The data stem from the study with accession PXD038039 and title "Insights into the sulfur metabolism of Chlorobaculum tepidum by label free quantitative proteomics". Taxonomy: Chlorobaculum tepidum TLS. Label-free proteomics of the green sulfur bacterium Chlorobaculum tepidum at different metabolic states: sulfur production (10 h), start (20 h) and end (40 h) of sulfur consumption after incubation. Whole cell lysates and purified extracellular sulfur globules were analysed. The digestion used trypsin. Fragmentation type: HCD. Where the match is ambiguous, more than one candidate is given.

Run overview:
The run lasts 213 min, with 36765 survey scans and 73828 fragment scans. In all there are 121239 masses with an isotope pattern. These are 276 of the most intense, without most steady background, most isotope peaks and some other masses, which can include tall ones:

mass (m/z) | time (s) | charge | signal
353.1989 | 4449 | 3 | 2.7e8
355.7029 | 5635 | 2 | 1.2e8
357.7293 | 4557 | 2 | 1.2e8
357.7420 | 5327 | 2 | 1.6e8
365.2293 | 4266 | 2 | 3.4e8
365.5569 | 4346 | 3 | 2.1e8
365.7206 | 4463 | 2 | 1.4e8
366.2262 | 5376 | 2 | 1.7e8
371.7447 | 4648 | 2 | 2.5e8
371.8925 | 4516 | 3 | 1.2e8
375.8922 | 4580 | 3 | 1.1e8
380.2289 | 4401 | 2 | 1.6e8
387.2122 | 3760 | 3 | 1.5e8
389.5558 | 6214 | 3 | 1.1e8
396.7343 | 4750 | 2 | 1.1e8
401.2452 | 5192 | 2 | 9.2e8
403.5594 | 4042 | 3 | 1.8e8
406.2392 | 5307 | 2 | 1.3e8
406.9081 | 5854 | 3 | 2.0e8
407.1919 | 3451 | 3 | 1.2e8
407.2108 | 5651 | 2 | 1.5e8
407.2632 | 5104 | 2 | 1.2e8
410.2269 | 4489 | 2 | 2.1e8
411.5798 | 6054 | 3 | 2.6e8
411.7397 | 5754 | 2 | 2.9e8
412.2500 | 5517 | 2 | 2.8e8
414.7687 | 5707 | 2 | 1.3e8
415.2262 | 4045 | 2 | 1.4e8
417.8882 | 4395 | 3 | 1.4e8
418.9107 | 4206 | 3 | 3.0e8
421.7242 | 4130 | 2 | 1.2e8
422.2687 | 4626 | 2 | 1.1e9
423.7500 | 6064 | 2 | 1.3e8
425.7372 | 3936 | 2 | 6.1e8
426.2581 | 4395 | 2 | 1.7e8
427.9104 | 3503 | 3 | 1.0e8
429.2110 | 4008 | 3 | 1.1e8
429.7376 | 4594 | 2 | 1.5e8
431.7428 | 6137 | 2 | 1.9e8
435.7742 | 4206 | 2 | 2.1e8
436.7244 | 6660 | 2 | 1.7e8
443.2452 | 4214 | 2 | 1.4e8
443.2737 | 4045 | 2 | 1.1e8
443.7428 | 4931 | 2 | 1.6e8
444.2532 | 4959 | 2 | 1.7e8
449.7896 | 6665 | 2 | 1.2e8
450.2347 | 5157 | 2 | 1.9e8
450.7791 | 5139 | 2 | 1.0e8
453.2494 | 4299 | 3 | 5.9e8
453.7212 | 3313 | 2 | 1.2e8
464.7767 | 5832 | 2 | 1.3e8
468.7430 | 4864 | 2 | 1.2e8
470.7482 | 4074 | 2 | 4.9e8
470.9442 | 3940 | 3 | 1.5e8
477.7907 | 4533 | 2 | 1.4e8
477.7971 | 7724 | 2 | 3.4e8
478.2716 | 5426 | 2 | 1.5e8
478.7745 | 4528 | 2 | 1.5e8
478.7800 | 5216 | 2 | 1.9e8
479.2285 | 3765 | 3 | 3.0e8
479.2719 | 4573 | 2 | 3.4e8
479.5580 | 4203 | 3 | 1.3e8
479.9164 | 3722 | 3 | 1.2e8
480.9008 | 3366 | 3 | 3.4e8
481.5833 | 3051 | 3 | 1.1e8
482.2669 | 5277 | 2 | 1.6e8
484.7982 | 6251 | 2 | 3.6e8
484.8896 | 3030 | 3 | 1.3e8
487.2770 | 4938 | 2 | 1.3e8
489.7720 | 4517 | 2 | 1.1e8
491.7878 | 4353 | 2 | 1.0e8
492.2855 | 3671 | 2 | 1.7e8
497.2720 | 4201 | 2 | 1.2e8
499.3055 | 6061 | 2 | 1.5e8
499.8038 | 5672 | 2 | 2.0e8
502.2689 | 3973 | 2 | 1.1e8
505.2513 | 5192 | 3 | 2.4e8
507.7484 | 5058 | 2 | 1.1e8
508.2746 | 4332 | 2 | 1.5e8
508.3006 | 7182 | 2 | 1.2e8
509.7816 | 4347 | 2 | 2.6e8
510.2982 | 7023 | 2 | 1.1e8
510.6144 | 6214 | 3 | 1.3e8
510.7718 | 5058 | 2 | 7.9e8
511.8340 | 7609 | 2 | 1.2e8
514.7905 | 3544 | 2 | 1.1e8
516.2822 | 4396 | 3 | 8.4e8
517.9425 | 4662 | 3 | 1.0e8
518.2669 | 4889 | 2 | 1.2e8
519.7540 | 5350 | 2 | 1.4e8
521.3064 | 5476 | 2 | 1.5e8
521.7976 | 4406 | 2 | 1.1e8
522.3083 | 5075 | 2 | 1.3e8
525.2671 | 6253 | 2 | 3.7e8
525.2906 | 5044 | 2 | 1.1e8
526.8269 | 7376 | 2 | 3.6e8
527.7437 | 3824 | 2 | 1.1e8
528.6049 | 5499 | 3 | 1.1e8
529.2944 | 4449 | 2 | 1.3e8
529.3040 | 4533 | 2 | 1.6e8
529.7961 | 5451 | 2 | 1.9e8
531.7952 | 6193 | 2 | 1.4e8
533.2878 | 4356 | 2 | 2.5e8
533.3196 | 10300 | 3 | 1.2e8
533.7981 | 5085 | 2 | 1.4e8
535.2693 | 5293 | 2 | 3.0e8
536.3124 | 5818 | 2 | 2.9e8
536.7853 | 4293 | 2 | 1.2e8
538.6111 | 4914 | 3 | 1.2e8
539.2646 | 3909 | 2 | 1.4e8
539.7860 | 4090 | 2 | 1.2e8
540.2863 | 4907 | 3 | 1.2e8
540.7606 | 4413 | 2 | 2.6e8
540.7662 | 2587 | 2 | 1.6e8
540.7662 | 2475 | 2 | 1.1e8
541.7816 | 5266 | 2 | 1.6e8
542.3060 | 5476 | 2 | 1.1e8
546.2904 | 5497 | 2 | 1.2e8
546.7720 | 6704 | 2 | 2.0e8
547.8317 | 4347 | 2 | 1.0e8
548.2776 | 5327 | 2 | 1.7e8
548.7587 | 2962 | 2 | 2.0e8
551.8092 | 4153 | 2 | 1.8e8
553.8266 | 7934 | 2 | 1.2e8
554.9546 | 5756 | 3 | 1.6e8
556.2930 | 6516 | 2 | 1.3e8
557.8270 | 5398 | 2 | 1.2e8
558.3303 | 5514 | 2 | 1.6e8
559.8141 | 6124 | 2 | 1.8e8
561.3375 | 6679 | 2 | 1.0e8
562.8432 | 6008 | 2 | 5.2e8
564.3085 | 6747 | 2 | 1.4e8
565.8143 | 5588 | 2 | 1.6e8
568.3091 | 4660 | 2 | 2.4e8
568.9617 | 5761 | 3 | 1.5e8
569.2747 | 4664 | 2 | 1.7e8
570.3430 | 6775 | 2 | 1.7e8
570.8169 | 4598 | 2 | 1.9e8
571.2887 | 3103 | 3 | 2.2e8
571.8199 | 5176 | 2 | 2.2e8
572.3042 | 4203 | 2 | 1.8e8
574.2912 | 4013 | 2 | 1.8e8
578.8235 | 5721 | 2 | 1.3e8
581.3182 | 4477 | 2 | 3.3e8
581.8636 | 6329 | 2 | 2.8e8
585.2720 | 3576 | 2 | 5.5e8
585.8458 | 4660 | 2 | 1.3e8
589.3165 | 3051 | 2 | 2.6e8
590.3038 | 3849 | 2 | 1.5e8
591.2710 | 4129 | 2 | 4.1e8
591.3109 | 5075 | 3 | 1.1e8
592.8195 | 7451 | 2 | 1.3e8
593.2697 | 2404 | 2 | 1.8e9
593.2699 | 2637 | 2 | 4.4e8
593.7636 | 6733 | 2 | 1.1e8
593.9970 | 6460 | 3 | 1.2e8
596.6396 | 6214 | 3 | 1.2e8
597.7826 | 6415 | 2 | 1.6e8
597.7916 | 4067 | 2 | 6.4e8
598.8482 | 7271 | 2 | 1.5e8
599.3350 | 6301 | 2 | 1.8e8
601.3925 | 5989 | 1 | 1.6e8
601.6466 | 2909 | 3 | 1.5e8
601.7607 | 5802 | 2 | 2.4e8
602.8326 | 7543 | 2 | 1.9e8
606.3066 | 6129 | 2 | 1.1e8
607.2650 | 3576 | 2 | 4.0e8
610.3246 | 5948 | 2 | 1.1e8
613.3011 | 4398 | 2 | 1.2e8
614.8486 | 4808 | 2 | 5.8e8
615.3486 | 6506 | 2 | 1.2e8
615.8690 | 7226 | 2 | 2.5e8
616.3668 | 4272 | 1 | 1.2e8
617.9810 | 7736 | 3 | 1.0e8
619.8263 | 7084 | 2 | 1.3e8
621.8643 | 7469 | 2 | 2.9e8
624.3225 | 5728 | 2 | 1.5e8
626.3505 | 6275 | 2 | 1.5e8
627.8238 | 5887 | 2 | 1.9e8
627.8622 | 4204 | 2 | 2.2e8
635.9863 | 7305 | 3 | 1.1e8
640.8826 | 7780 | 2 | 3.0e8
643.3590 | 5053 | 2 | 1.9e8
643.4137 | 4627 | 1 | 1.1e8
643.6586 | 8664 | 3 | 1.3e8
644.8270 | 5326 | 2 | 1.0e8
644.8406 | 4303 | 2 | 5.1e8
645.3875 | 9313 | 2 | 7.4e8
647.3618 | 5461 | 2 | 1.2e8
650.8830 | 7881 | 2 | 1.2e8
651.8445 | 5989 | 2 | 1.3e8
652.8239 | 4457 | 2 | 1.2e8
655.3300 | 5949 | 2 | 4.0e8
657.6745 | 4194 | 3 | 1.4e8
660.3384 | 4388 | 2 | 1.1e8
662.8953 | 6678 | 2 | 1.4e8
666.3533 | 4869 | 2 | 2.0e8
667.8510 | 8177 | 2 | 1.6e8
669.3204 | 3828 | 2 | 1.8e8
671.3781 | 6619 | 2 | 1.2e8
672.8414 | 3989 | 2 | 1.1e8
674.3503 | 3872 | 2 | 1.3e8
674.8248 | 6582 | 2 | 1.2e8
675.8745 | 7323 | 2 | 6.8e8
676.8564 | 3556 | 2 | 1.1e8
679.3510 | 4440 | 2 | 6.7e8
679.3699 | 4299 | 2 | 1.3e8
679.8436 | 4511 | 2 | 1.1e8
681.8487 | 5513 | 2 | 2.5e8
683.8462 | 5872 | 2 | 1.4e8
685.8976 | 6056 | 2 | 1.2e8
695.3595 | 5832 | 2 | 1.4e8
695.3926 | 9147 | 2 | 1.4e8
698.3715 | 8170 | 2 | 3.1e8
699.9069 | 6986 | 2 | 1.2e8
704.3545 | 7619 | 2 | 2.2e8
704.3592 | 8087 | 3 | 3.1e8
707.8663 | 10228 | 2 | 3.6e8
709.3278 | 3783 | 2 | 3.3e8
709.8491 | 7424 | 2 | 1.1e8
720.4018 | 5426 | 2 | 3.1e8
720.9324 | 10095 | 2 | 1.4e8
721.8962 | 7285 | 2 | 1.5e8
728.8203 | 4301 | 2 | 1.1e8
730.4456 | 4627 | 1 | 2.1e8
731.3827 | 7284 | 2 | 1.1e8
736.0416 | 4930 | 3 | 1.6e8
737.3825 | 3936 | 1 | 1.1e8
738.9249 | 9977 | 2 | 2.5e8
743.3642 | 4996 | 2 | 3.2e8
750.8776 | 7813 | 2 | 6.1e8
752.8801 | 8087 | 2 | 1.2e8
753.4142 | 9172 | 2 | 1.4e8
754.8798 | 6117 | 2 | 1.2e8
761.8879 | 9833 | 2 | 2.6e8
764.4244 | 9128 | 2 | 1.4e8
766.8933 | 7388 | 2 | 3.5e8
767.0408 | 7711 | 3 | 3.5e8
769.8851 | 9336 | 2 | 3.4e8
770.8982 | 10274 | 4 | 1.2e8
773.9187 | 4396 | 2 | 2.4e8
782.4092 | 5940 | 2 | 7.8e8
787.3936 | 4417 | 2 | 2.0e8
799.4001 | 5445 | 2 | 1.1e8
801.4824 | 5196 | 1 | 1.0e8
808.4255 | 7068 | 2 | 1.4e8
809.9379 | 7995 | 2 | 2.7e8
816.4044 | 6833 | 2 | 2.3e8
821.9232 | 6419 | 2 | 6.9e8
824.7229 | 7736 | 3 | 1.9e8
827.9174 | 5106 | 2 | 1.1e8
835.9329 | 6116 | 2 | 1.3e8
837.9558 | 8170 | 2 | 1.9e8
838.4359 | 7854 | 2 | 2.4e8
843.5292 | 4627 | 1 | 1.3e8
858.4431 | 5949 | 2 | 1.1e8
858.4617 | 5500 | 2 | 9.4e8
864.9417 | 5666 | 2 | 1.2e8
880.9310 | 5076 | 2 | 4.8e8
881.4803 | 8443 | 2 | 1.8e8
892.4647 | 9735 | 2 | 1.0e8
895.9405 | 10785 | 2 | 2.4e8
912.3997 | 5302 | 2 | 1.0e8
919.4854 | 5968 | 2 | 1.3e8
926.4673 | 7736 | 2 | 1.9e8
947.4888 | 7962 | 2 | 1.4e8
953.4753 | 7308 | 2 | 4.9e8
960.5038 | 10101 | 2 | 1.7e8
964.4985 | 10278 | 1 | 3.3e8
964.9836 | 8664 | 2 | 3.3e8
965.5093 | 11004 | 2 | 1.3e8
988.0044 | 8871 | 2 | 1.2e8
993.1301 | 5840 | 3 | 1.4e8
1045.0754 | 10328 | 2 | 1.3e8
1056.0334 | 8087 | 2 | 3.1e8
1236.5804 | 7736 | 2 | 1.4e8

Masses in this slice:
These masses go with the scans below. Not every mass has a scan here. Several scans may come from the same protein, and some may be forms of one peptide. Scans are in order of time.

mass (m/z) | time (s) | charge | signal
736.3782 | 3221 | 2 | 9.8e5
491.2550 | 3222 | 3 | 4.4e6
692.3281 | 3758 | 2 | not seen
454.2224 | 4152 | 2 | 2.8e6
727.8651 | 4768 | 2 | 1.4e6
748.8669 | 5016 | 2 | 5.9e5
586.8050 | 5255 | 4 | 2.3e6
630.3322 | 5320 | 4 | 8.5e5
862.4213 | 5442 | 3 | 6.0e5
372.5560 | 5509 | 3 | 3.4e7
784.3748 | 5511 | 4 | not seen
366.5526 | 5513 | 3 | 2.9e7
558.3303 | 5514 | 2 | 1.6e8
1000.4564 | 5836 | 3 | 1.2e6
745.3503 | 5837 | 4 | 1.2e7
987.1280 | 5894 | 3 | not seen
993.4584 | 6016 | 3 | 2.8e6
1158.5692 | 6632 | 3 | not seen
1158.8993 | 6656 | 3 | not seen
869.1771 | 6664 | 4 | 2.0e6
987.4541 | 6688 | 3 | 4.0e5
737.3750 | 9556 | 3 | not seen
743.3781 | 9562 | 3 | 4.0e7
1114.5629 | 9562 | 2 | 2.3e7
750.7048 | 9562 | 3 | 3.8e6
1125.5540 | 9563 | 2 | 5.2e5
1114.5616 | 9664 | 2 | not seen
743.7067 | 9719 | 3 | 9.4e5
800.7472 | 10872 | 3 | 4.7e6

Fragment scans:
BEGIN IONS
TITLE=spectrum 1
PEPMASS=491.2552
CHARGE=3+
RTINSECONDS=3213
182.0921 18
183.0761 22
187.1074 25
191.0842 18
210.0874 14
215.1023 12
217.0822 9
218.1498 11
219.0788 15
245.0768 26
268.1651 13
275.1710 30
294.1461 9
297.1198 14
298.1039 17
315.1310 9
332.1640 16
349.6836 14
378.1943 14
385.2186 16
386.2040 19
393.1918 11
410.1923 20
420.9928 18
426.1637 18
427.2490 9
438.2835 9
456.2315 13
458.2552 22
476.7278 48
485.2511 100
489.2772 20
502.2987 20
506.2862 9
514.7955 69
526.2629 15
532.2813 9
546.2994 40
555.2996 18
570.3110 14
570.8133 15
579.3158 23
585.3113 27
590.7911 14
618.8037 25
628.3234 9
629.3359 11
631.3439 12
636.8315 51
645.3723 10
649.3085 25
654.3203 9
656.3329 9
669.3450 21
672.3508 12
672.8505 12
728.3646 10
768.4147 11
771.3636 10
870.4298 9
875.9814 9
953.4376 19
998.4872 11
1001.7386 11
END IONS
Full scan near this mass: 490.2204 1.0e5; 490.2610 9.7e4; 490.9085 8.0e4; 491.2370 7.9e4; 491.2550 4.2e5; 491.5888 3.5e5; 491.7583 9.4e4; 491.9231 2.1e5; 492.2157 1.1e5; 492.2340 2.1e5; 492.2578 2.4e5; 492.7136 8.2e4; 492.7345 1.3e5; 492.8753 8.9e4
Annotation: y2 (218.1498) | y3 (275.1710) | y5 (502.2987) | y6 (631.3439) | y8++ (458.2552) | y9++ (514.7955) | y10++ (579.3158) | y11++ (636.8315) | y12++ (672.3508) | b3 (315.1310) | y4-H2O (385.2186) | y4-NH3 (386.2040) | y9-NH3++ (506.2862) | y10-H2O++ (570.3110) | y11-NH3++ (628.3234) | b2-H2O (182.0921) | b2-NH3 (183.0761) | b3-H2O (297.1198) | b3-NH3 (298.1039) | b4-H2O (426.1637) | b8-NH3 (953.4376) | b8-H2O++ (476.7278) | b9-H2O++ (526.2629) | b10-NH3++ (590.7911) | b11-H2O++ (618.8037) | b12-H2O++ (654.3203) | parent-H2O+++ (485.2511) | internal-DE-CO (217.0822) | internal-DE (245.0768) | y10-H2O++ isotope (570.8133) | y12++ isotope (672.8505)
What it could be:
  QADEIRQEVQGAK (firm)

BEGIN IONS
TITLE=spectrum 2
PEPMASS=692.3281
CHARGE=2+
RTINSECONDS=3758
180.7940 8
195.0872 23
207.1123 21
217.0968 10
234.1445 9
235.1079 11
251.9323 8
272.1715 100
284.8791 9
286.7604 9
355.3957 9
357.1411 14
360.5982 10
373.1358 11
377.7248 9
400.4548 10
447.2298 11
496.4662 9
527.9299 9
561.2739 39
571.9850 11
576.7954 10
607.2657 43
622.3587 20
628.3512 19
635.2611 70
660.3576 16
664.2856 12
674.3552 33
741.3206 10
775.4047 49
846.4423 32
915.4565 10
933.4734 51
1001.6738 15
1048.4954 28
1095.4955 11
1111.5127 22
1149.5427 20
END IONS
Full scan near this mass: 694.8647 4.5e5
Annotation: y4 (447.2298) | y5 (561.2739) | y6 (674.3552) | y7 (775.4047) | y8 (846.4423) | y9 (933.4734) | y10 (1048.4954) | y11 (1149.5427) | b2 (235.1079) | y9-H2O (915.4565) | b2-H2O (217.0968) | a2 (207.1123)
What it could be:
  FSTDSATLNANSR (firm)

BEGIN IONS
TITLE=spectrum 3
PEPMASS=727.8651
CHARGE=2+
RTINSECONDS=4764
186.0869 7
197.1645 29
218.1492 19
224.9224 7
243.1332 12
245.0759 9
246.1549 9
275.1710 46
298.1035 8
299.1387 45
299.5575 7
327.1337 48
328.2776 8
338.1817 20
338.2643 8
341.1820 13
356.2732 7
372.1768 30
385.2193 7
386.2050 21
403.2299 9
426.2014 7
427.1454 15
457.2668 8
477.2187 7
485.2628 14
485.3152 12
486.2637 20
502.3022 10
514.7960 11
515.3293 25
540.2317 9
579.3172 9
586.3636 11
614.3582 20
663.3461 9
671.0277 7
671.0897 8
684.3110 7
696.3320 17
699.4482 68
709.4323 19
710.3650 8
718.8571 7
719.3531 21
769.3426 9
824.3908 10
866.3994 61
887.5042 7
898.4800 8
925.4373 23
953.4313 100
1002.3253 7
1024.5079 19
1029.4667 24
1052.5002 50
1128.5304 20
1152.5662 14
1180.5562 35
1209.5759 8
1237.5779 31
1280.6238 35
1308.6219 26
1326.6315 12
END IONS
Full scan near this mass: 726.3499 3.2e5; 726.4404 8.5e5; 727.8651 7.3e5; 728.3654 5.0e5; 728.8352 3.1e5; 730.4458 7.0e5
Compared with scan 1, the neutral mass is about 17.03 Da lighter. The peaks in common include that scan's y2, y3, y5, y9++ and y10++. Shifted by that mass: scan 1's b3 to 298.1035.
Annotation: y2 (218.1492) | y3 (275.1710) | y4 (403.2299) | y5 (502.3022) | y9++ (514.7960) | y10++ (579.3172) | b3 (298.1035) | b4 (427.1454) | b5 (540.2317) | b6 (696.3320) | b7 (824.3908) | b8 (953.4313) | b8++ (477.2187) | b9 (1052.5002) | b10 (1180.5562) | b11 (1237.5779) | b12 (1308.6219) | y4-H2O (385.2193) | y4-NH3 (386.2050) | y8-NH3 (898.4800) | y12-H2O++ (663.3461) | a8 (925.4373) | a9 (1024.5079) | a10 (1152.5662) | a12 (1280.6238) | parent-H2O++ (718.8571) | parent-NH3++ (719.3531) | internal-QG (186.0869) | internal-EI (243.1332) | internal-DE (245.0759)
What it could be:
  (pyro)-QADEIRQEVQGAK (firm)

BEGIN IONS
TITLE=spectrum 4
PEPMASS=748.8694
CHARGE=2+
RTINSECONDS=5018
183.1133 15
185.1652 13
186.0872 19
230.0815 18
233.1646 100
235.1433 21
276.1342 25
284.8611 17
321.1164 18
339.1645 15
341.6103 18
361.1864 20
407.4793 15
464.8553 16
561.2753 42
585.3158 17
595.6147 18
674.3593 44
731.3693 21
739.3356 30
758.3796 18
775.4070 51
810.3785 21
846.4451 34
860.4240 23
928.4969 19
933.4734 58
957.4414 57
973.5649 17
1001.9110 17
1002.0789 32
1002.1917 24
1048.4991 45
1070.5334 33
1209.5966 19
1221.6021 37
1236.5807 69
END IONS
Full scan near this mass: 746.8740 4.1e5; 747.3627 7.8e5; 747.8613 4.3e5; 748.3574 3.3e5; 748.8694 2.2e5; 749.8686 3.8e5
Against scan 2, the neutral mass is about 113.08 Da heavier. Shared peaks include that scan's y5, y6, y7, y8, y9 and y10.
Annotation: y5 (561.2753) | y6 (674.3593) | y7 (775.4070) | y8 (846.4451) | y9 (933.4734) | y10 (1048.4991) | y12 (1236.5807) | y7-NH3 (758.3796) | a2 (233.1646) | internal-NA (186.0872)
What it could be:
  LFSTDSATLNANSR (firm)

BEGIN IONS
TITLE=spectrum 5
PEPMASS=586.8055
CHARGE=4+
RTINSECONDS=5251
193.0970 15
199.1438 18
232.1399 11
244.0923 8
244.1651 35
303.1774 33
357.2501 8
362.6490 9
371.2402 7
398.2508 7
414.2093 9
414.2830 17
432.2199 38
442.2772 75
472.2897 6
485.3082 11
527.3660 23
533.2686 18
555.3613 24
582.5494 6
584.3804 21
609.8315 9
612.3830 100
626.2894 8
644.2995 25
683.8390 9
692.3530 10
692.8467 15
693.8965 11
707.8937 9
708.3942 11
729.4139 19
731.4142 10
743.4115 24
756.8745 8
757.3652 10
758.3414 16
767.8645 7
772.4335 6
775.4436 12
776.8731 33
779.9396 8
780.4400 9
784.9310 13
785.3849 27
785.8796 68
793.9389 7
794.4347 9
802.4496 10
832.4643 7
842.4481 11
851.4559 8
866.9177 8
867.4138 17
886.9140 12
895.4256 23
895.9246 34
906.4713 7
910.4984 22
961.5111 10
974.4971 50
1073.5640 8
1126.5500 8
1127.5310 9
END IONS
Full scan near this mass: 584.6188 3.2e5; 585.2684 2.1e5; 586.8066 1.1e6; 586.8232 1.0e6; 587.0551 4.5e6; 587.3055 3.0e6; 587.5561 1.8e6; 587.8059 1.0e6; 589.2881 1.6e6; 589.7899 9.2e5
Annotation: y2 (232.1399) | y3 (303.1774) | y4 (432.2199) | y5 (533.2686) | y6 (644.2995) | y7 (758.3414) | y11 (1126.5500) | y13++ (692.3530) | y14++ (756.8745) | y15++ (785.3849) | y16++ (866.9177) | y17++ (895.4256) | b3 (371.2402) | b4 (442.2772) | b5 (555.3613) | b6 (612.3830) | b7 (775.4436) | b8 (832.4643) | b9 (961.5111) | b11++ (609.8315) | b13++ (707.8937) | b14++ (743.4115) | b15++ (793.9389) | b17++ (906.4713) | y4-H2O (414.2093) | y6-H2O (626.2894) | y13-NH3++ (683.8390) | y15-NH3++ (776.8731) | y17-NH3++ (886.9140) | b15-H2O++ (784.9310) | b16-NH3++ (842.4481) | a4 (414.2830) | a5 (527.3660) | parent-NH3++++ (582.5494) | b13++ isotope (708.3942) | b15++ isotope (794.4347) | y17++ isotope (895.9246)
What it could be:
  RLTAIGYGETRPVATNE(-h2o)TEAGR (good)

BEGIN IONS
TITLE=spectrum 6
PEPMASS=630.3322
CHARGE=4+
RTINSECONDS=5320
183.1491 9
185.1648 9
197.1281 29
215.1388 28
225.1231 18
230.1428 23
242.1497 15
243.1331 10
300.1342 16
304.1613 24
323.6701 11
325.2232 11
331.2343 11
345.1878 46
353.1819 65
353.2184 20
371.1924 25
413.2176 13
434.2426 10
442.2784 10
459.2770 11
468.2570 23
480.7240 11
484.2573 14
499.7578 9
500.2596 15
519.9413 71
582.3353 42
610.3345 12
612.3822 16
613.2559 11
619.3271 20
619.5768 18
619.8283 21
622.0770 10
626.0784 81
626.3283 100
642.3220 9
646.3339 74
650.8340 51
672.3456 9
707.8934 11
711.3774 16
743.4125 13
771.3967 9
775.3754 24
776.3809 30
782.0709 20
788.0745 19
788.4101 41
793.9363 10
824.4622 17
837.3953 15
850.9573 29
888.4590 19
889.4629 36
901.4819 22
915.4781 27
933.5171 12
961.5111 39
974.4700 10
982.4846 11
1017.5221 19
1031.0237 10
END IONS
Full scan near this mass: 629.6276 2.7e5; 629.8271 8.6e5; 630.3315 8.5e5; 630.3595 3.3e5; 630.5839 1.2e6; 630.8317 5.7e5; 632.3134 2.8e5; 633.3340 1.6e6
Relative to scan 5, the neutral mass is about 174.11 Da heavier. Shared peaks include scan 5's b4, b6, b9, b13++, b14++ and b15++. Moved by the same mass, divided by the ion's charge: that scan's y17++ to 982.4846 (y18++ here).
Annotation: y4 (459.2770) | y4++ (230.1428) | y6++ (345.1878) | y12++ (650.8340) | y14+++ (519.9413) | y18++ (982.4846) | y22+++ (788.0745) | b4 (442.2784) | b6 (612.3822) | b9 (961.5111) | b13++ (707.8934) | b14++ (743.4125) | b15++ (793.9363) | b16++ (850.9573) | b17++ (915.4781) | b22+++ (782.0709) | y6-NH3 (672.3456) | y12-NH3++ (642.3220) | a9 (933.5171) | parent-NH3++++ (626.0784) | internal-AIG (242.1497) | parent-NH3++++ isotope (626.3283) | y22+++ isotope (788.4101)
What it could be:
  RLTAIGYGETRPVATNETEAGRR (firm)
Another precursor seems to contribute: ELQLEPM(ox)VQR (2+, m/z 629.83): b2 (243.1331) | b3 (371.1924) | y5 (646.3339) | y6 (775.3754) | y7 (888.4590)

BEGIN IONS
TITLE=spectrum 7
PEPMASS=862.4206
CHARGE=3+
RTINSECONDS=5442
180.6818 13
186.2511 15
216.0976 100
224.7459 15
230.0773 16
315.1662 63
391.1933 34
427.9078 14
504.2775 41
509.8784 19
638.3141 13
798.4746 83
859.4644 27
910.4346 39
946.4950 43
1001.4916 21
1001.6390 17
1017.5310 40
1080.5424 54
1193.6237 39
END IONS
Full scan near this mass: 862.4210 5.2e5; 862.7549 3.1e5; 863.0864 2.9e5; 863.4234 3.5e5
Annotation: y3 (391.1933) | y4 (504.2775) | y7 (859.4644) | y8 (946.4950) | y9 (1017.5310) | b2 (216.0976) | b3 (315.1662) | internal-DN (230.0773)
What it could be:
  TNVVIEGHTDNTGTEASNQILSER (good)

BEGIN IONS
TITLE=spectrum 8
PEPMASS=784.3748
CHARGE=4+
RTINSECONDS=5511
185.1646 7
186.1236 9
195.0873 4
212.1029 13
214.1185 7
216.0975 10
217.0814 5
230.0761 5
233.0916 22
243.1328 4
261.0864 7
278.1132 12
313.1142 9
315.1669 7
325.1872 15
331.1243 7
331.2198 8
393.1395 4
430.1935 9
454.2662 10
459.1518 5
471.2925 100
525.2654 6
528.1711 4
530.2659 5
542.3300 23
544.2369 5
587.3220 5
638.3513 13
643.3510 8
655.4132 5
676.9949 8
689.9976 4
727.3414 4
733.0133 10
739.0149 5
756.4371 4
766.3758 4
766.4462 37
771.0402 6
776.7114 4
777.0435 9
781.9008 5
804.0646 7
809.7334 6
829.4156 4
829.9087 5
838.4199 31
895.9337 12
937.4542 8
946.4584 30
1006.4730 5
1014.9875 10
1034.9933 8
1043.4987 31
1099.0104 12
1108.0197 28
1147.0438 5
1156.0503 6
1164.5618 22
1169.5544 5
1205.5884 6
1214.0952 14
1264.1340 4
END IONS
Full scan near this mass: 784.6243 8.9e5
Annotation: y2 (331.2198) | y10++ (587.3220) | y15++ (838.4199) | y16++ (895.9337) | y17++ (946.4584) | y18++ (1014.9875) | y18+++ (676.9949) | y19++ (1043.4987) | y20++ (1108.0197) | y20+++ (739.0149) | y21++ (1164.5618) | y21+++ (776.7114) | y22++ (1214.0952) | y22+++ (809.7334) | b2 (278.1132) | b3 (393.1395) | y4-NH3 (530.2659) | y5-NH3 (643.3510) | y6-NH3 (756.4371) | y15-H2O++ (829.4156) | y15-NH3++ (829.9087) | y17-H2O++ (937.4542) | y18-NH3++ (1006.4730) | y19-NH3++ (1034.9933) | y20-H2O++ (1099.0104) | y21-NH3++ (1156.0503) | y22-NH3++ (1205.5884) | b2-NH3 (261.0864) | internal-NV-CO (186.1236) | internal-GH (195.0873) | internal-NV (214.1185) | internal-TN (216.0975) | internal-DT (217.0814) | internal-ND (230.0761) | internal-IE (243.1328) | internal-NDT-H2O (313.1142) | internal-TNV (315.1669) | internal-NDT (331.1243) | internal-DTNV (430.1935) | y21+++ isotope (777.0435)
What it could be:
  YNDTNVVIEGHTDNTGTEASNQILSERR isolated at M+1 (good)

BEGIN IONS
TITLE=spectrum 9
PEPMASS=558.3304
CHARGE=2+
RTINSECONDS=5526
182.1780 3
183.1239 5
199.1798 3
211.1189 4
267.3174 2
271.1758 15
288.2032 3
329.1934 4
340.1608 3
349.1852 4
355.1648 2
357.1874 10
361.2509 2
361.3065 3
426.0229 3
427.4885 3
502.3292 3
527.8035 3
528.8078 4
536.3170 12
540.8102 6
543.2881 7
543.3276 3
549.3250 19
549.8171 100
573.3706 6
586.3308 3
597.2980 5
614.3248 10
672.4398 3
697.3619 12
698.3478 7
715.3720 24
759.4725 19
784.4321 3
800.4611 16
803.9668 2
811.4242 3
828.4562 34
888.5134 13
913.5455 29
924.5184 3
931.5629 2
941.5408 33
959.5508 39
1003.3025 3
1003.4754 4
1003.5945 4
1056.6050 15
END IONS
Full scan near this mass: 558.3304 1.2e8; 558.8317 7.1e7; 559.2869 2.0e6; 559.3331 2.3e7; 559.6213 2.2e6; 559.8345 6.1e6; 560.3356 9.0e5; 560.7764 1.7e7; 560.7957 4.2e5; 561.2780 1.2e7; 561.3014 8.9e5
Annotation: y2 (288.2032) | y4 (502.3292) | y5 (573.3706) | y6 (672.4398) | y7 (759.4725) | y8 (888.5134) | y9 (959.5508) | b3 (357.1874) | b5 (543.2881) | b6 (614.3248) | b7 (715.3720) | b8 (828.4562) | b9 (941.5408) | y2-NH3 (271.1758) | b2-NH3 (211.1189) | b3-NH3 (340.1608) | b6-NH3 (597.2980) | b7-H2O (697.3619) | b7-NH3 (698.3478) | b7-H2O++ (349.1852) | b8-NH3 (811.4242) | b9-NH3 (924.5184) | a3 (329.1934) | a6 (586.3308) | a8 (800.4611) | a9 (913.5455) | parent-H2O++ (549.3250) | parent-NH3++ (549.8171)
What it could be:
  RAESVATLLR (firm)

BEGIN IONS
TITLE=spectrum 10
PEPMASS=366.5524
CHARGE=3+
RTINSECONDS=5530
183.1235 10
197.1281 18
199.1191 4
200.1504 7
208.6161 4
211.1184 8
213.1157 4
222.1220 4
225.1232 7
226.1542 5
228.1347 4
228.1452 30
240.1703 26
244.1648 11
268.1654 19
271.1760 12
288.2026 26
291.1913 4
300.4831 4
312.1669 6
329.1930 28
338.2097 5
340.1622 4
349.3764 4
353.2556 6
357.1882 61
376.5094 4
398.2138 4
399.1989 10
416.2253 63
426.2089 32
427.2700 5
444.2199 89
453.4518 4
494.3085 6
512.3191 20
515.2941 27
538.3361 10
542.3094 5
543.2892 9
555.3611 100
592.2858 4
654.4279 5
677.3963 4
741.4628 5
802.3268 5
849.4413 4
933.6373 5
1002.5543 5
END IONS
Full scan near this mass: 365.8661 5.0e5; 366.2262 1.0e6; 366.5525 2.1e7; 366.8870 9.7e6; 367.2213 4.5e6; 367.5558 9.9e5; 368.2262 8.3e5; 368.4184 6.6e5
Compared with scan 9, this peptide measures about 18.01 Da lighter. The peaks in common include scan 9's b3, b5 and y2. Moved by the same mass: scan 9's y5 to 555.3611, y6 to 654.4279, y7 to 741.4628.
Annotation: y2 (288.2026) | y5 (555.3611) | y6 (654.4279) | y7 (741.4628) | b2 (228.1452) | b3 (357.1882) | b4 (444.2199) | b5 (543.2892) | y2-NH3 (271.1760) | y5-NH3 (538.3361) | b2-NH3 (211.1184) | b3-NH3 (340.1622) | b4-H2O (426.2089) | a2 (200.1504) | a3 (329.1930) | a4 (416.2253) | a5 (515.2941) | internal-T(-h2o)L (197.1281) | internal-AT(-h2o)L (268.1654)
What it could be:
  RAESVAT(-h2o)LLR (good)

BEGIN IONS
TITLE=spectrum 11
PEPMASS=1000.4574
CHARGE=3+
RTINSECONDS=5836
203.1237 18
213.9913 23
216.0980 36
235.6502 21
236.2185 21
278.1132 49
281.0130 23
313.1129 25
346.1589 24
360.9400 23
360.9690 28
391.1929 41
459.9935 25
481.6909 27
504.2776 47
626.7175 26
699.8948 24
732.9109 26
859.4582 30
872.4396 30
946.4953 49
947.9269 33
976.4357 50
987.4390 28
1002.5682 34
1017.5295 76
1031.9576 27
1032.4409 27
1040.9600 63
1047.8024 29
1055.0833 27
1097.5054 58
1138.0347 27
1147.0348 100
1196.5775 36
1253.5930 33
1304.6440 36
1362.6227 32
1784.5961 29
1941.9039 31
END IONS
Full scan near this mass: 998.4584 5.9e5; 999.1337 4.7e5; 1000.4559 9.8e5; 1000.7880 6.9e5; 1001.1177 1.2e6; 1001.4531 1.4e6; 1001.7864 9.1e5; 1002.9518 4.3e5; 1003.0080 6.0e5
Against scan 7, the neutral mass is about 414.11 Da heavier. Recurring here: that scan's y3, y4, y7, y8 and y9.
Annotation: y3 (391.1929) | y4 (504.2776) | y7 (859.4582) | y8 (946.4953) | y9 (1017.5295) | y12 (1304.6440) | y17++ (947.9269) | y18++ (976.4357) | y19++ (1040.9600) | y20++ (1097.5054) | y21++ (1147.0348) | y22++ (1196.5775) | y23++ (1253.5930) | b2 (278.1132) | y19-H2O++ (1031.9576) | y19-NH3++ (1032.4409) | y21-H2O++ (1138.0347) | internal-TN (216.0980)
What it could be:
  YNDTNVVIEGHTDNTGTEASNQILSER and a sodium ion in place of a proton (+21.982 Da), position not fixed by the fragments (good)

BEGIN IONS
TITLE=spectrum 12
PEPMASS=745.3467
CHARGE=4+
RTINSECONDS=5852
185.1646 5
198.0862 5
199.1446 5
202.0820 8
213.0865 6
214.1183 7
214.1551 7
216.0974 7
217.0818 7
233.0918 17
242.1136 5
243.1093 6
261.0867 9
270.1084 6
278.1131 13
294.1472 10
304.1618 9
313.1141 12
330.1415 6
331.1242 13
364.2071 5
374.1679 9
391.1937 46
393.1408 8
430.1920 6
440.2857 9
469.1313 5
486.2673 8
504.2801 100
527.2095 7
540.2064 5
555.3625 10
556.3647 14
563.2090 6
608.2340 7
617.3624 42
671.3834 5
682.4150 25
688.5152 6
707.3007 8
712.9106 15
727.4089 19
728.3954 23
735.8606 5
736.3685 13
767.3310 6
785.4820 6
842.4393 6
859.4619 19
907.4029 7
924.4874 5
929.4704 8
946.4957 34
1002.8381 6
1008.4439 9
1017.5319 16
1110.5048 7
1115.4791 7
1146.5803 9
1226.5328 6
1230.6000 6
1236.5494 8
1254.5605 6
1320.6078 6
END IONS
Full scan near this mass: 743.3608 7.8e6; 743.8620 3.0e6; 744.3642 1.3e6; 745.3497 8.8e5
Relative to scan 11, this peptide measures about 20.99 Da lighter. Shared peaks include that scan's b2, y3, y4, y7, y8 and y9.
Annotation: y2 (304.1618) | y3 (391.1937) | y4 (504.2801) | y5 (617.3624) | y7 (859.4619) | y8 (946.4957) | y9 (1017.5319) | y10 (1146.5803) | b2 (278.1131) | b3 (393.1408) | b5 (608.2340) | b6 (707.3007) | y3-NH3 (374.1679) | y4-H2O (486.2673) | y6-H2O (727.4089) | y6-NH3 (728.3954) | y6-H2O++ (364.2071) | y7-NH3 (842.4393) | y8-NH3 (929.4704) | y11-NH3 (1230.6000) | b2-NH3 (261.0867) | internal-TN-H2O (198.0862) | internal-VV (199.1446) | internal-SN (202.0820) | internal-NV (214.1183) | internal-TN (216.0974) | internal-DT (217.0818) | internal-NQ (243.1093) | internal-NDT-H2O (313.1141) | internal-SNQ (330.1415) | internal-NDT (331.1242) | internal-DTNV (430.1920)
What it could be:
  YNDTNVVIEGHTDN(deam)TGTEASNQILSER (fair)
  YNDTNVVIEGHTDNTGTEASNQILSER isolated at M+1 (speculative)
Deamidation and a 13C precursor both add about 1 Da.

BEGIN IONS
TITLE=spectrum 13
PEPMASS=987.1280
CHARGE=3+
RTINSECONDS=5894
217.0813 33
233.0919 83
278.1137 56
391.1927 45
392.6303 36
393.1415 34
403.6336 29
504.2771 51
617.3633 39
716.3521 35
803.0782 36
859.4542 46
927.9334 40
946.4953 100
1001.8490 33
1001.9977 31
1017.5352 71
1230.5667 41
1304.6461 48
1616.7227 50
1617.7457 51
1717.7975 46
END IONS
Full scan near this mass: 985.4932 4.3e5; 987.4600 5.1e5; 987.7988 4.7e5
Annotation: y3 (391.1927) | y4 (504.2771) | y5 (617.3633) | y7 (859.4542) | y8 (946.4953) | y9 (1017.5352) | y12 (1304.6461) | y16 (1717.7975) | y17++ (927.9334) | b2 (278.1137) | b3 (393.1415) | internal-DT (217.0813)
What it could be:
  YNDTNVVIEGHTD(-h2o)NTGTEASNQILSER (speculative)
  YNDTNVVIEGHT(-h2o)DNTGTEASNQILSER (speculative)
  YNDTNVVIEGHTDNT(-h2o)GTEASNQILSER (speculative)
These differ only in where the modification sits.

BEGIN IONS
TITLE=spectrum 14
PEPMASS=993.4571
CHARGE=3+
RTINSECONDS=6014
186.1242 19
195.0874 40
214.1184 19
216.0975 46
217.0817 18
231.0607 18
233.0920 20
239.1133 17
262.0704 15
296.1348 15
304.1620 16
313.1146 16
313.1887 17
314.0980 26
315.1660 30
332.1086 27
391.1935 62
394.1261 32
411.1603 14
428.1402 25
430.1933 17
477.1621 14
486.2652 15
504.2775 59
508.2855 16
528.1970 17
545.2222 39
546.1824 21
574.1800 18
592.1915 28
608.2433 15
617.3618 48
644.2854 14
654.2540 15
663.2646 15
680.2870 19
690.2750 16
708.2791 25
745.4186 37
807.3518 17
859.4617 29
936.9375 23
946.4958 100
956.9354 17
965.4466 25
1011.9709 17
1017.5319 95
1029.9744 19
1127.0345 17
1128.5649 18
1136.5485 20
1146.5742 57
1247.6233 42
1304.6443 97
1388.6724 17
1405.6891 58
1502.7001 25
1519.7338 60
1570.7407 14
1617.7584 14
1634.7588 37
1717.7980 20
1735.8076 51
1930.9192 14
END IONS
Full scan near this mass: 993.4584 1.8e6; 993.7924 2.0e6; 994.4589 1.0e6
Compared with scan 11, this peptide measures about 21.00 Da lighter. Shared peaks include scan 11's y3, y4, y7, y8, y9 and y12.
Annotation: y2 (304.1620) | y3 (391.1935) | y4 (504.2775) | y5 (617.3618) | y6 (745.4186) | y7 (859.4617) | y8 (946.4958) | y9 (1017.5319) | y10 (1146.5742) | y11 (1247.6233) | y12 (1304.6443) | y13 (1405.6891) | y14 (1519.7338) | y15 (1634.7588) | y16 (1735.8076) | y17++ (936.9375) | y18++ (965.4466) | y19++ (1029.9744) | b3 (394.1261) | b6 (708.2791) | b7 (807.3518) | y4-H2O (486.2652) | y10-H2O (1128.5649) | y13-NH3 (1388.6724) | y14-NH3 (1502.7001) | y16-H2O (1717.7980) | y18-NH3++ (956.9354) | y21-H2O++ (1127.0345) | b2-NH3 (262.0704) | b4-H2O (477.1621) | b5-NH3 (592.1915) | b6-H2O (690.2750) | a6 (680.2870) | internal-NV-CO (186.1242) | internal-GH (195.0874) | internal-NV (214.1184) | internal-TN (216.0975) | internal-DT (217.0817) | internal-N(deam)D (231.0607) | internal-HT (239.1133) | internal-GHT (296.1348) | internal-NVV (313.1887) | internal-N(deam)DT-H2O (314.0980) | internal-TNV (315.1660) | internal-N(deam)DT (332.1086) | internal-GHTD (411.1603) | internal-DTNV (430.1933)
What it could be:
  YN(deam)DTNVVIEGHTDNTGTEASNQILSER (good)

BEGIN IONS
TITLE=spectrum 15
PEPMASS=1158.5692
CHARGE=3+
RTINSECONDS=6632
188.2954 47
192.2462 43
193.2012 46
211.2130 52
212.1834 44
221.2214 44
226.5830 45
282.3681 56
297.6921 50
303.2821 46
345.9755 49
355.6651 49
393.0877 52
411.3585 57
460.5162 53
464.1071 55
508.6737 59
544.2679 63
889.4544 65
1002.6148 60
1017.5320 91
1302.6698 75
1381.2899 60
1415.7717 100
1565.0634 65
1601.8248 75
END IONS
Against scan 14, this peptide measures about 495.34 Da heavier. The peaks in common include that scan's y9. Moved by the same mass: scan 14's b3 to 889.4544 (b7 here), b7 to 1302.6698 (b11 here).
Annotation: y9 (1017.5320) | b7 (889.4544) | b11 (1302.6698) | b12 (1415.7717) | b14 (1601.8248) | b9-NH3++ (544.2679)
What it could be:
  ILNRYNDTNVVIEGHTDNTGTEASNQILSER (tentative)

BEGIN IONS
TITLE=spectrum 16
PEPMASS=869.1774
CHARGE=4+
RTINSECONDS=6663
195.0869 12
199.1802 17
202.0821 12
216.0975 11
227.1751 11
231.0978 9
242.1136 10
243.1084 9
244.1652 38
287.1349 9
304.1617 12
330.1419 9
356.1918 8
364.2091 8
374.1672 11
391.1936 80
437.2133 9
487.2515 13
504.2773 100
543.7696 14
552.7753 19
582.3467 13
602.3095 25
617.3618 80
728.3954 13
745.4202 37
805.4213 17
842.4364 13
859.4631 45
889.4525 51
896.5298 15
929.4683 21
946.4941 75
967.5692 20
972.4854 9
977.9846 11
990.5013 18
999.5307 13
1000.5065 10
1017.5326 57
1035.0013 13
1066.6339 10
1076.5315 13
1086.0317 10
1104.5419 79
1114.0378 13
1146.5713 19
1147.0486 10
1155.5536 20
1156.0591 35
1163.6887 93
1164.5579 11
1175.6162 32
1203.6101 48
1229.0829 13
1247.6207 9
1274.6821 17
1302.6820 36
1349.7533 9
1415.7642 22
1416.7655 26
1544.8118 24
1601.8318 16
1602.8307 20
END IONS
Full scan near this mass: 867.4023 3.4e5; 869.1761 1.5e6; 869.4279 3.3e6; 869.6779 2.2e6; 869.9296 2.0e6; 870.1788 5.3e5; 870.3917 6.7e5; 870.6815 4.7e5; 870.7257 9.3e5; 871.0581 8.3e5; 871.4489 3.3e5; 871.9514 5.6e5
Compared with scan 7, this peptide measures about 888.44 Da heavier. The peaks in common include scan 7's y3, y4, y7, y8 and y9. Shifted by that mass: scan 7's b2 to 1104.5419 (b9 here), b3 to 1203.6101 (b10 here).
Annotation: y2 (304.1617) | y3 (391.1936) | y4 (504.2773) | y5 (617.3618) | y6 (745.4202) | y7 (859.4631) | y8 (946.4941) | y9 (1017.5326) | y10 (1146.5713) | y11 (1247.6207) | b2 (227.1751) | b7 (889.4525) | b8 (990.5013) | b9 (1104.5419) | b9++ (552.7753) | b10 (1203.6101) | b10++ (602.3095) | b11 (1302.6820) | b12 (1415.7642) | b13 (1544.8118) | b14 (1601.8318) | b17++ (977.9846) | b18++ (1035.0013) | b20++ (1114.0378) | b21++ (1164.5579) | b22++ (1229.0829) | y2-NH3 (287.1349) | y3-NH3 (374.1672) | y4-NH3 (487.2515) | y6-NH3 (728.3954) | y6-H2O++ (364.2091) | y7-NH3 (842.4364) | y8-NH3 (929.4683) | y9-H2O (999.5307) | y9-NH3 (1000.5065) | b8-H2O (972.4854) | b9-H2O++ (543.7696) | b19-H2O++ (1076.5315) | b21-H2O++ (1155.5536) | b21-NH3++ (1156.0591) | a2 (199.1802) | a10 (1175.6162) | a11 (1274.6821) | internal-GH (195.0869) | internal-SN (202.0821) | internal-TN (216.0975) | internal-TE (231.0978) | internal-NQ (243.1084) | internal-SNQ (330.1419) | internal-NQI (356.1918) | internal-IEGH (437.2133) | b12 isotope (1416.7655) | b14 isotope (1602.8307)
What it could be:
  ILNRYNDTNVVIEGHTDNTGTEASNQILSER (firm)

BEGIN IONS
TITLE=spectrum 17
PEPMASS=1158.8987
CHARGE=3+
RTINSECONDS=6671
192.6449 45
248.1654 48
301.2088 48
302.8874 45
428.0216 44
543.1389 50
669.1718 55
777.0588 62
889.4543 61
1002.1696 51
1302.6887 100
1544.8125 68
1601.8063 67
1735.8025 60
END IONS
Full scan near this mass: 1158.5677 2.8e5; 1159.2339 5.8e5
Annotation: y16 (1735.8025) | b7 (889.4543) | b11 (1302.6887) | b13 (1544.8125) | b14 (1601.8063)
What it could be:
  ILNRYNDTNVVIEGHTDNTGTEASNQILSER isolated at M+1 (tentative)
  ILNRYNDTNVVIEGHTDN(deam)TGTEASNQILSER (speculative)
Deamidation and a 13C precursor both add about 1 Da.

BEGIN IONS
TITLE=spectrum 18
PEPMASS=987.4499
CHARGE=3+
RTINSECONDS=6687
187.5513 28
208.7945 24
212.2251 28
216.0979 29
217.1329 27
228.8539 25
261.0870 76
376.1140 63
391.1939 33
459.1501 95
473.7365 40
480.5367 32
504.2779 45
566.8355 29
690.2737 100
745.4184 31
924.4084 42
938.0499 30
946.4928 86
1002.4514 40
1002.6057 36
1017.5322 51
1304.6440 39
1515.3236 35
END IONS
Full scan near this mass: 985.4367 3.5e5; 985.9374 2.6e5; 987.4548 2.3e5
Annotation: y3 (391.1939) | y4 (504.2779) | y6 (745.4184) | y8 (946.4928) | y9 (1017.5322) | y12 (1304.6440) | b2 (261.0870) | b3 (376.1140) | b6 (690.2737) | b4-H2O (459.1501) | internal-TN (216.0979)
What it could be:
  YN(-nh3)DTNVVIEGHTDNTGTEASNQILSER (tentative)

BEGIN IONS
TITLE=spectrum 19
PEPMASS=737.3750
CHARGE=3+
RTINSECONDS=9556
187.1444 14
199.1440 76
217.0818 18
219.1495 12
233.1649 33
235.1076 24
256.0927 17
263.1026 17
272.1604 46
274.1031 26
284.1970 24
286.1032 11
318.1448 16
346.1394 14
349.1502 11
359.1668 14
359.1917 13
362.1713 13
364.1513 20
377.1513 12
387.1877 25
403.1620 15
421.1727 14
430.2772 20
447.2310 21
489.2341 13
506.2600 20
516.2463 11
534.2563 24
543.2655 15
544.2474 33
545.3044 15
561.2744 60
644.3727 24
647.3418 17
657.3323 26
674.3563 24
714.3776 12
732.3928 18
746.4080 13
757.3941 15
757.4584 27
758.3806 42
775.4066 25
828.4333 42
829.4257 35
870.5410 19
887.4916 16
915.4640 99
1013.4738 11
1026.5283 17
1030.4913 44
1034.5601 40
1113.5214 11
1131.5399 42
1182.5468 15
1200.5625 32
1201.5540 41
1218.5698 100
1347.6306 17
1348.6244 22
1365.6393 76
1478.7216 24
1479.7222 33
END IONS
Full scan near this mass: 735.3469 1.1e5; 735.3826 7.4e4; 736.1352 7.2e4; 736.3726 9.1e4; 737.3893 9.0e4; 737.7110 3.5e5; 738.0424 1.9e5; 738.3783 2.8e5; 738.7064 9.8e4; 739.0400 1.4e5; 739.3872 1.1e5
Against scan 2, the neutral mass is about 826.46 Da heavier. Recurring here: scan 2's y4, y5 and y6.
Annotation: y4 (447.2310) | y5 (561.2744) | y6 (674.3563) | y7 (757.3941) | y8 (828.4333) | y9 (915.4640) | y10 (1030.4913) | y11 (1131.5399) | y12 (1218.5698) | y13 (1365.6393) | y14 (1478.7216) | b2 (199.1440) | b7 (732.3928) | y3-NH3 (359.1668) | y5-H2O (543.2655) | y5-NH3 (544.2474) | y6-NH3 (657.3323) | y10-NH3 (1013.4738) | y11-H2O (1113.5214) | y12-H2O (1200.5625) | y12-NH3 (1201.5540) | y13-H2O (1347.6306) | y13-NH3 (1348.6244) | b7-H2O (714.3776) | internal-DT (217.0818) | internal-FS (235.1076) | internal-DTG-H2O (256.0927) | internal-FD (263.1026) | internal-TGL (272.1604) | internal-DTG (274.1031) | internal-GLL (284.1970) | internal-FDT-H2O (346.1394) | internal-VFD (362.1713) | internal-FDT (364.1513) | internal-DTGL (387.1877) | internal-FDTG (421.1727) | y14 isotope (1479.7222)
What it could be:
  VVFDTGLLFSTDSAT(-h2o)LNANSR (good)

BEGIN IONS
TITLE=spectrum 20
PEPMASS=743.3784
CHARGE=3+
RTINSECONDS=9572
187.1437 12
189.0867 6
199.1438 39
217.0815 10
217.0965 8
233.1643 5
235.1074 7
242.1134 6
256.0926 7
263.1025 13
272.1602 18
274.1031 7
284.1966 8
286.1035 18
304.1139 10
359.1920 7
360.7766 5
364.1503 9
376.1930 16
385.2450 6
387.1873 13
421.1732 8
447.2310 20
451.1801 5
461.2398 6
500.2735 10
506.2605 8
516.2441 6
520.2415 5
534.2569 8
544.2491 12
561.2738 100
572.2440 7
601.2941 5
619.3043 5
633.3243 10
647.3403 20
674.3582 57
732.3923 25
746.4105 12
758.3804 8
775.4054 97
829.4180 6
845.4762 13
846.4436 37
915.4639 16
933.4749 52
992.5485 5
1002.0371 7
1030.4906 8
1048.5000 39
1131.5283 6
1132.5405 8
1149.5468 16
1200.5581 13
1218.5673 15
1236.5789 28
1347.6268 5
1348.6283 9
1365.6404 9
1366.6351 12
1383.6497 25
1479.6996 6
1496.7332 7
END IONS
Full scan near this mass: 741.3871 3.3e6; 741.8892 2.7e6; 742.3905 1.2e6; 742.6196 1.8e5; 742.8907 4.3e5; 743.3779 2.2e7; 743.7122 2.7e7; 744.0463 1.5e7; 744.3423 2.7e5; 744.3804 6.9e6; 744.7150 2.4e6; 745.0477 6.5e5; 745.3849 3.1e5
Against scan 19, the neutral mass is about 18.01 Da heavier. Shared peaks include that scan's b2, b7, y4, y5 and y6. Moved by the same mass: that scan's y7 to 775.4054, y8 to 846.4436, y9 to 933.4749, y10 to 1048.5000, y11 to 1149.5468.
Annotation: y3 (376.1930) | y4 (447.2310) | y5 (561.2738) | y6 (674.3582) | y7 (775.4054) | y8 (846.4436) | y9 (933.4749) | y10 (1048.5000) | y11 (1149.5468) | y12 (1236.5789) | y13 (1383.6497) | y14 (1496.7332) | b2 (199.1438) | b4 (461.2398) | b6 (619.3043) | b7 (732.3923) | b8 (845.4762) | b9 (992.5485) | y5-NH3 (544.2491) | y7-NH3 (758.3804) | y8-NH3 (829.4180) | y9-H2O (915.4639) | y10-H2O (1030.4906) | y10-NH3++ (516.2441) | y11-H2O (1131.5283) | y12-H2O (1218.5673) | y13-H2O (1365.6404) | y13-NH3 (1366.6351) | y14-NH3 (1479.6996) | b6-H2O (601.2941) | internal-ST (189.0867) | internal-DT (217.0815) | internal-FS-H2O (217.0965) | internal-FS (235.1074) | internal-DTG-H2O (256.0926) | internal-FD (263.1025) | internal-TGL (272.1602) | internal-DTG (274.1031) | internal-GLL (284.1966) | internal-STD-H2O (286.1035) | internal-STD (304.1139) | internal-FDT (364.1503) | internal-TGLL (385.2450) | internal-DTGL (387.1873) | internal-FDTG (421.1732) | internal-FSTD (451.1801) | y11-H2O isotope (1132.5405)
What it could be:
  VVFDTGLLFSTDSATLNANSR (firm)

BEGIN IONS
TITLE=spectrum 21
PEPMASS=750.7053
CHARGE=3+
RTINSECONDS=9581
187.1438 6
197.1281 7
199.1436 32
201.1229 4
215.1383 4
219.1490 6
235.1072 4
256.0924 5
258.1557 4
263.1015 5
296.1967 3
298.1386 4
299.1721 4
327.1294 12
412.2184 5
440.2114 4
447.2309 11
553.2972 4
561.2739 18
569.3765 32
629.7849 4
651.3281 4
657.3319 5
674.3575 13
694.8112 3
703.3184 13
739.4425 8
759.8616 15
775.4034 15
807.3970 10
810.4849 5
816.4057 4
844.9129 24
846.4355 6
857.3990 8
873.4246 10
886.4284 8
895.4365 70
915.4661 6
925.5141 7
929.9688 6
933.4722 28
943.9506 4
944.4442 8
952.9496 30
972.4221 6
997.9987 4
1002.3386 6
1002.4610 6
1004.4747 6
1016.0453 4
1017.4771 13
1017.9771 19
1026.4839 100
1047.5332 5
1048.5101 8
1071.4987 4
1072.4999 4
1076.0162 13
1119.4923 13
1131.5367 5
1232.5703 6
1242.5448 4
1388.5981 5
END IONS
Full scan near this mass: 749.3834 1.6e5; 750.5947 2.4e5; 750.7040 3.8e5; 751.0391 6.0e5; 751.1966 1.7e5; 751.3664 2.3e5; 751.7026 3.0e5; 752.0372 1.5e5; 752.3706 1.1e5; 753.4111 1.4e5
Against scan 20, this peptide measures about 21.98 Da heavier. Shared peaks include that scan's b2, y4, y5, y6, y7, y8 and y9.
Annotation: y4 (447.2309) | y5 (561.2739) | y6 (674.3575) | y7 (775.4034) | y8 (846.4355) | y9 (933.4722) | y12++ (629.7849) | y13++ (703.3184) | y14++ (759.8616) | y15++ (816.4057) | y16++ (844.9129) | y17++ (895.4365) | y18++ (952.9496) | y19++ (1026.4839) | y20++ (1076.0162) | b2 (199.1436) | y6-NH3 (657.3319) | y9-H2O (915.4661) | y13-NH3 (1388.5981) | y13-NH3++ (694.8112) | y15-H2O++ (807.3970) | y17-H2O++ (886.4284) | y18-H2O++ (943.9506) | y18-NH3++ (944.4442) | y19-H2O++ (1017.4771) | y19-NH3++ (1017.9771) | internal-TL-CO (187.1438) | internal-TL-H2O (197.1281) | internal-TL (215.1383) | internal-FS (235.1072) | internal-FD (263.1015) | internal-LNA (299.1721)
What it could be:
  VVFDTGLLFSTDSATLNANSR plus a sodium ion in place of a proton (+21.982 Da), site not determined (good)

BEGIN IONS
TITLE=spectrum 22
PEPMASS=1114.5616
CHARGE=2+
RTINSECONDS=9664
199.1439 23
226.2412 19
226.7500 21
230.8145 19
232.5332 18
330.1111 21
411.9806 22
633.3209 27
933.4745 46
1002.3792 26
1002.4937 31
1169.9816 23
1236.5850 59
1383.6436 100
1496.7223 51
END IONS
The same neutral mass as scan 20, in a different charge state, but 2 min later. Shared peaks include that scan's b2, y9, y12, y13 and y14.
Annotation: y9 (933.4745) | y12 (1236.5850) | y13 (1383.6436) | y14 (1496.7223) | b2 (199.1439)
What it could be:
  VVFDTGLLFSTDSATLNANSR (good)

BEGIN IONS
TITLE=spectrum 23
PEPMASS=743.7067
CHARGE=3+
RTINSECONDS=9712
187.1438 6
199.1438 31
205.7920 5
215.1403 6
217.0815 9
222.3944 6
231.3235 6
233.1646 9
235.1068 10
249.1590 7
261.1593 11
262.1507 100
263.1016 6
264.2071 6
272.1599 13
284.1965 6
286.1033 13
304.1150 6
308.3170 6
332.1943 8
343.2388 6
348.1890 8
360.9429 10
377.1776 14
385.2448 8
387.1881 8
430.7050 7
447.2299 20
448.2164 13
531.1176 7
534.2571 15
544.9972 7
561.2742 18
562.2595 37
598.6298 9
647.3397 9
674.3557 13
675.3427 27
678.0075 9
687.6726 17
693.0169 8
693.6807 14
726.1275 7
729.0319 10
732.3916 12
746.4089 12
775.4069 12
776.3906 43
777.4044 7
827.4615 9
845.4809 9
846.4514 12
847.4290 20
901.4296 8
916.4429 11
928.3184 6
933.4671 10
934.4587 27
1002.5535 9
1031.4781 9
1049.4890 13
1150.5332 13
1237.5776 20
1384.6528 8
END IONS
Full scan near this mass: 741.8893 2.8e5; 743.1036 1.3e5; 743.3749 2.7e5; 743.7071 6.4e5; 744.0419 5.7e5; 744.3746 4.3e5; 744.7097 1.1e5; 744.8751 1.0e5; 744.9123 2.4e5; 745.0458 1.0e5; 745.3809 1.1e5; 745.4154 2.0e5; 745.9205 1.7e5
Relative to scan 20, the neutral mass is about 0.98 Da heavier. Recurring here: scan 20's b2, b7 and b8. Shifted by that mass: that scan's y3 to 377.1776, y4 to 448.2164, y5 to 562.2595, y6 to 675.3427, y7 to 776.3906.
Annotation: y2 (262.1507) | y3 (377.1776) | y4 (448.2164) | y5 (562.2595) | y6 (675.3427) | y7 (776.3906) | y8 (847.4290) | y9 (934.4587) | y10 (1049.4890) | y11 (1150.5332) | y12 (1237.5776) | b2 (199.1438) | b7 (732.3916) | b8 (845.4809) | y9-H2O (916.4429) | y10-H2O (1031.4781) | b8-H2O (827.4615) | internal-TL-CO (187.1438) | internal-TL (215.1403) | internal-DT (217.0815) | internal-LF-CO (233.1646) | internal-FS (235.1068) | internal-LF (261.1593) | internal-FD (263.1016) | internal-TGL (272.1599) | internal-GLL (284.1965) | internal-STD-H2O (286.1033) | internal-STD (304.1150) | internal-TGLL (385.2448) | internal-DTGL (387.1881)
What it could be:
  VVFDTGLLFSTDSATLNAN(deam)SR (firm)

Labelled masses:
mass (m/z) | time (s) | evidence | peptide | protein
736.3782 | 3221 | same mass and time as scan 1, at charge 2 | QADEIRQEVQGAK | OmpA family protein (Q8KCR0)
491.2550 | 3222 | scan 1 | QADEIRQEVQGAK | OmpA family protein (Q8KCR0)
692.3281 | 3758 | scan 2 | FSTDSATLNANSR | OmpA family protein (Q8KCR0)
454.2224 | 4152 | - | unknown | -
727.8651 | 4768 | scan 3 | (pyro)-QADEIRQEVQGAK | OmpA family protein (Q8KCR0)
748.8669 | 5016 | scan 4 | LFSTDSATLNANSR | OmpA family protein (Q8KCR0)
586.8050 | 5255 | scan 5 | RLTAIGYGETRPVATNE(-h2o)TEAGR | OmpA family protein (Q8KCR0)
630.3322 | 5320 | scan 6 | RLTAIGYGETRPVATNETEAGRR | OmpA family protein (Q8KCR0)
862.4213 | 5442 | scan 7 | TNVVIEGHTDNTGTEASNQILSER | OmpA family protein (Q8KCR0)
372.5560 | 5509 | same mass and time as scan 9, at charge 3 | RAESVATLLR | OmpA family protein (Q8KCR0)
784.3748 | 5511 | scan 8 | YNDTNVVIEGHTDNTGTEASNQILSERR isolated at M+1 | OmpA family protein (Q8KCR0)
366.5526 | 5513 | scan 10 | RAESVAT(-h2o)LLR | OmpA family protein (Q8KCR0)
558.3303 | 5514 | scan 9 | RAESVATLLR | OmpA family protein (Q8KCR0)
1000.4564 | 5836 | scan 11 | YNDTNVVIEGHTDNTGTEASNQILSER and a sodium ion in place of a proton (+21.982 Da), position not fixed by the fragments | OmpA family protein (Q8KCR0)
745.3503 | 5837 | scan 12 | YNDTNVVIEGHTDN(deam)TGTEASNQILSER (uncertain) | OmpA family protein (Q8KCR0)
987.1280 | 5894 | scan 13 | YNDTNVVIEGHTD(-h2o)NTGTEASNQILSER (only a guess) | OmpA family protein (Q8KCR0), if the peptide is right
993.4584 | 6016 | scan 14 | YN(deam)DTNVVIEGHTDNTGTEASNQILSER | OmpA family protein (Q8KCR0)
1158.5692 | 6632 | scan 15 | ILNRYNDTNVVIEGHTDNTGTEASNQILSER (uncertain) | OmpA family protein (Q8KCR0), if the peptide is right
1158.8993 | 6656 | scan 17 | ILNRYNDTNVVIEGHTDNTGTEASNQILSER isolated at M+1 (only a guess) | OmpA family protein (Q8KCR0), if the peptide is right
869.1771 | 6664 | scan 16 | ILNRYNDTNVVIEGHTDNTGTEASNQILSER | OmpA family protein (Q8KCR0)
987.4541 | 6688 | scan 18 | YN(-nh3)DTNVVIEGHTDNTGTEASNQILSER (only a guess) | OmpA family protein (Q8KCR0), if the peptide is right
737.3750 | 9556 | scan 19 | VVFDTGLLFSTDSAT(-h2o)LNANSR | OmpA family protein (Q8KCR0)
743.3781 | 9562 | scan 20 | VVFDTGLLFSTDSATLNANSR | OmpA family protein (Q8KCR0)
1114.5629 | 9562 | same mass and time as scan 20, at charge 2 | VVFDTGLLFSTDSATLNANSR | OmpA family protein (Q8KCR0)
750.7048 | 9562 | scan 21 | VVFDTGLLFSTDSATLNANSR + a sodium ion in place of a proton (+21.982 Da) (site open) | OmpA family protein (Q8KCR0)
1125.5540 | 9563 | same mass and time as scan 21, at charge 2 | VVFDTGLLFSTDSATLNANSR with a sodium ion in place of a proton (+21.982 Da); the site is not settled | OmpA family protein (Q8KCR0)
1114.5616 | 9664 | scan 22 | VVFDTGLLFSTDSATLNANSR | OmpA family protein (Q8KCR0)
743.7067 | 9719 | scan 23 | VVFDTGLLFSTDSATLNAN(deam)SR | OmpA family protein (Q8KCR0)
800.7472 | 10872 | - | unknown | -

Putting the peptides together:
- Scans 1, 2, 3, 4, 5, 6, 7, 8, 9, 10, 11, 12, 14, 16, 19, 20, 21, 22 and 23: 11 peptides of OmpA family protein (CT1353, Q8KCR0). These scans cover residues 84-96, 106-126, 135-175 and 183-205 of its 231 residues. Scans 13, 15, 17 and 18 may belong here too.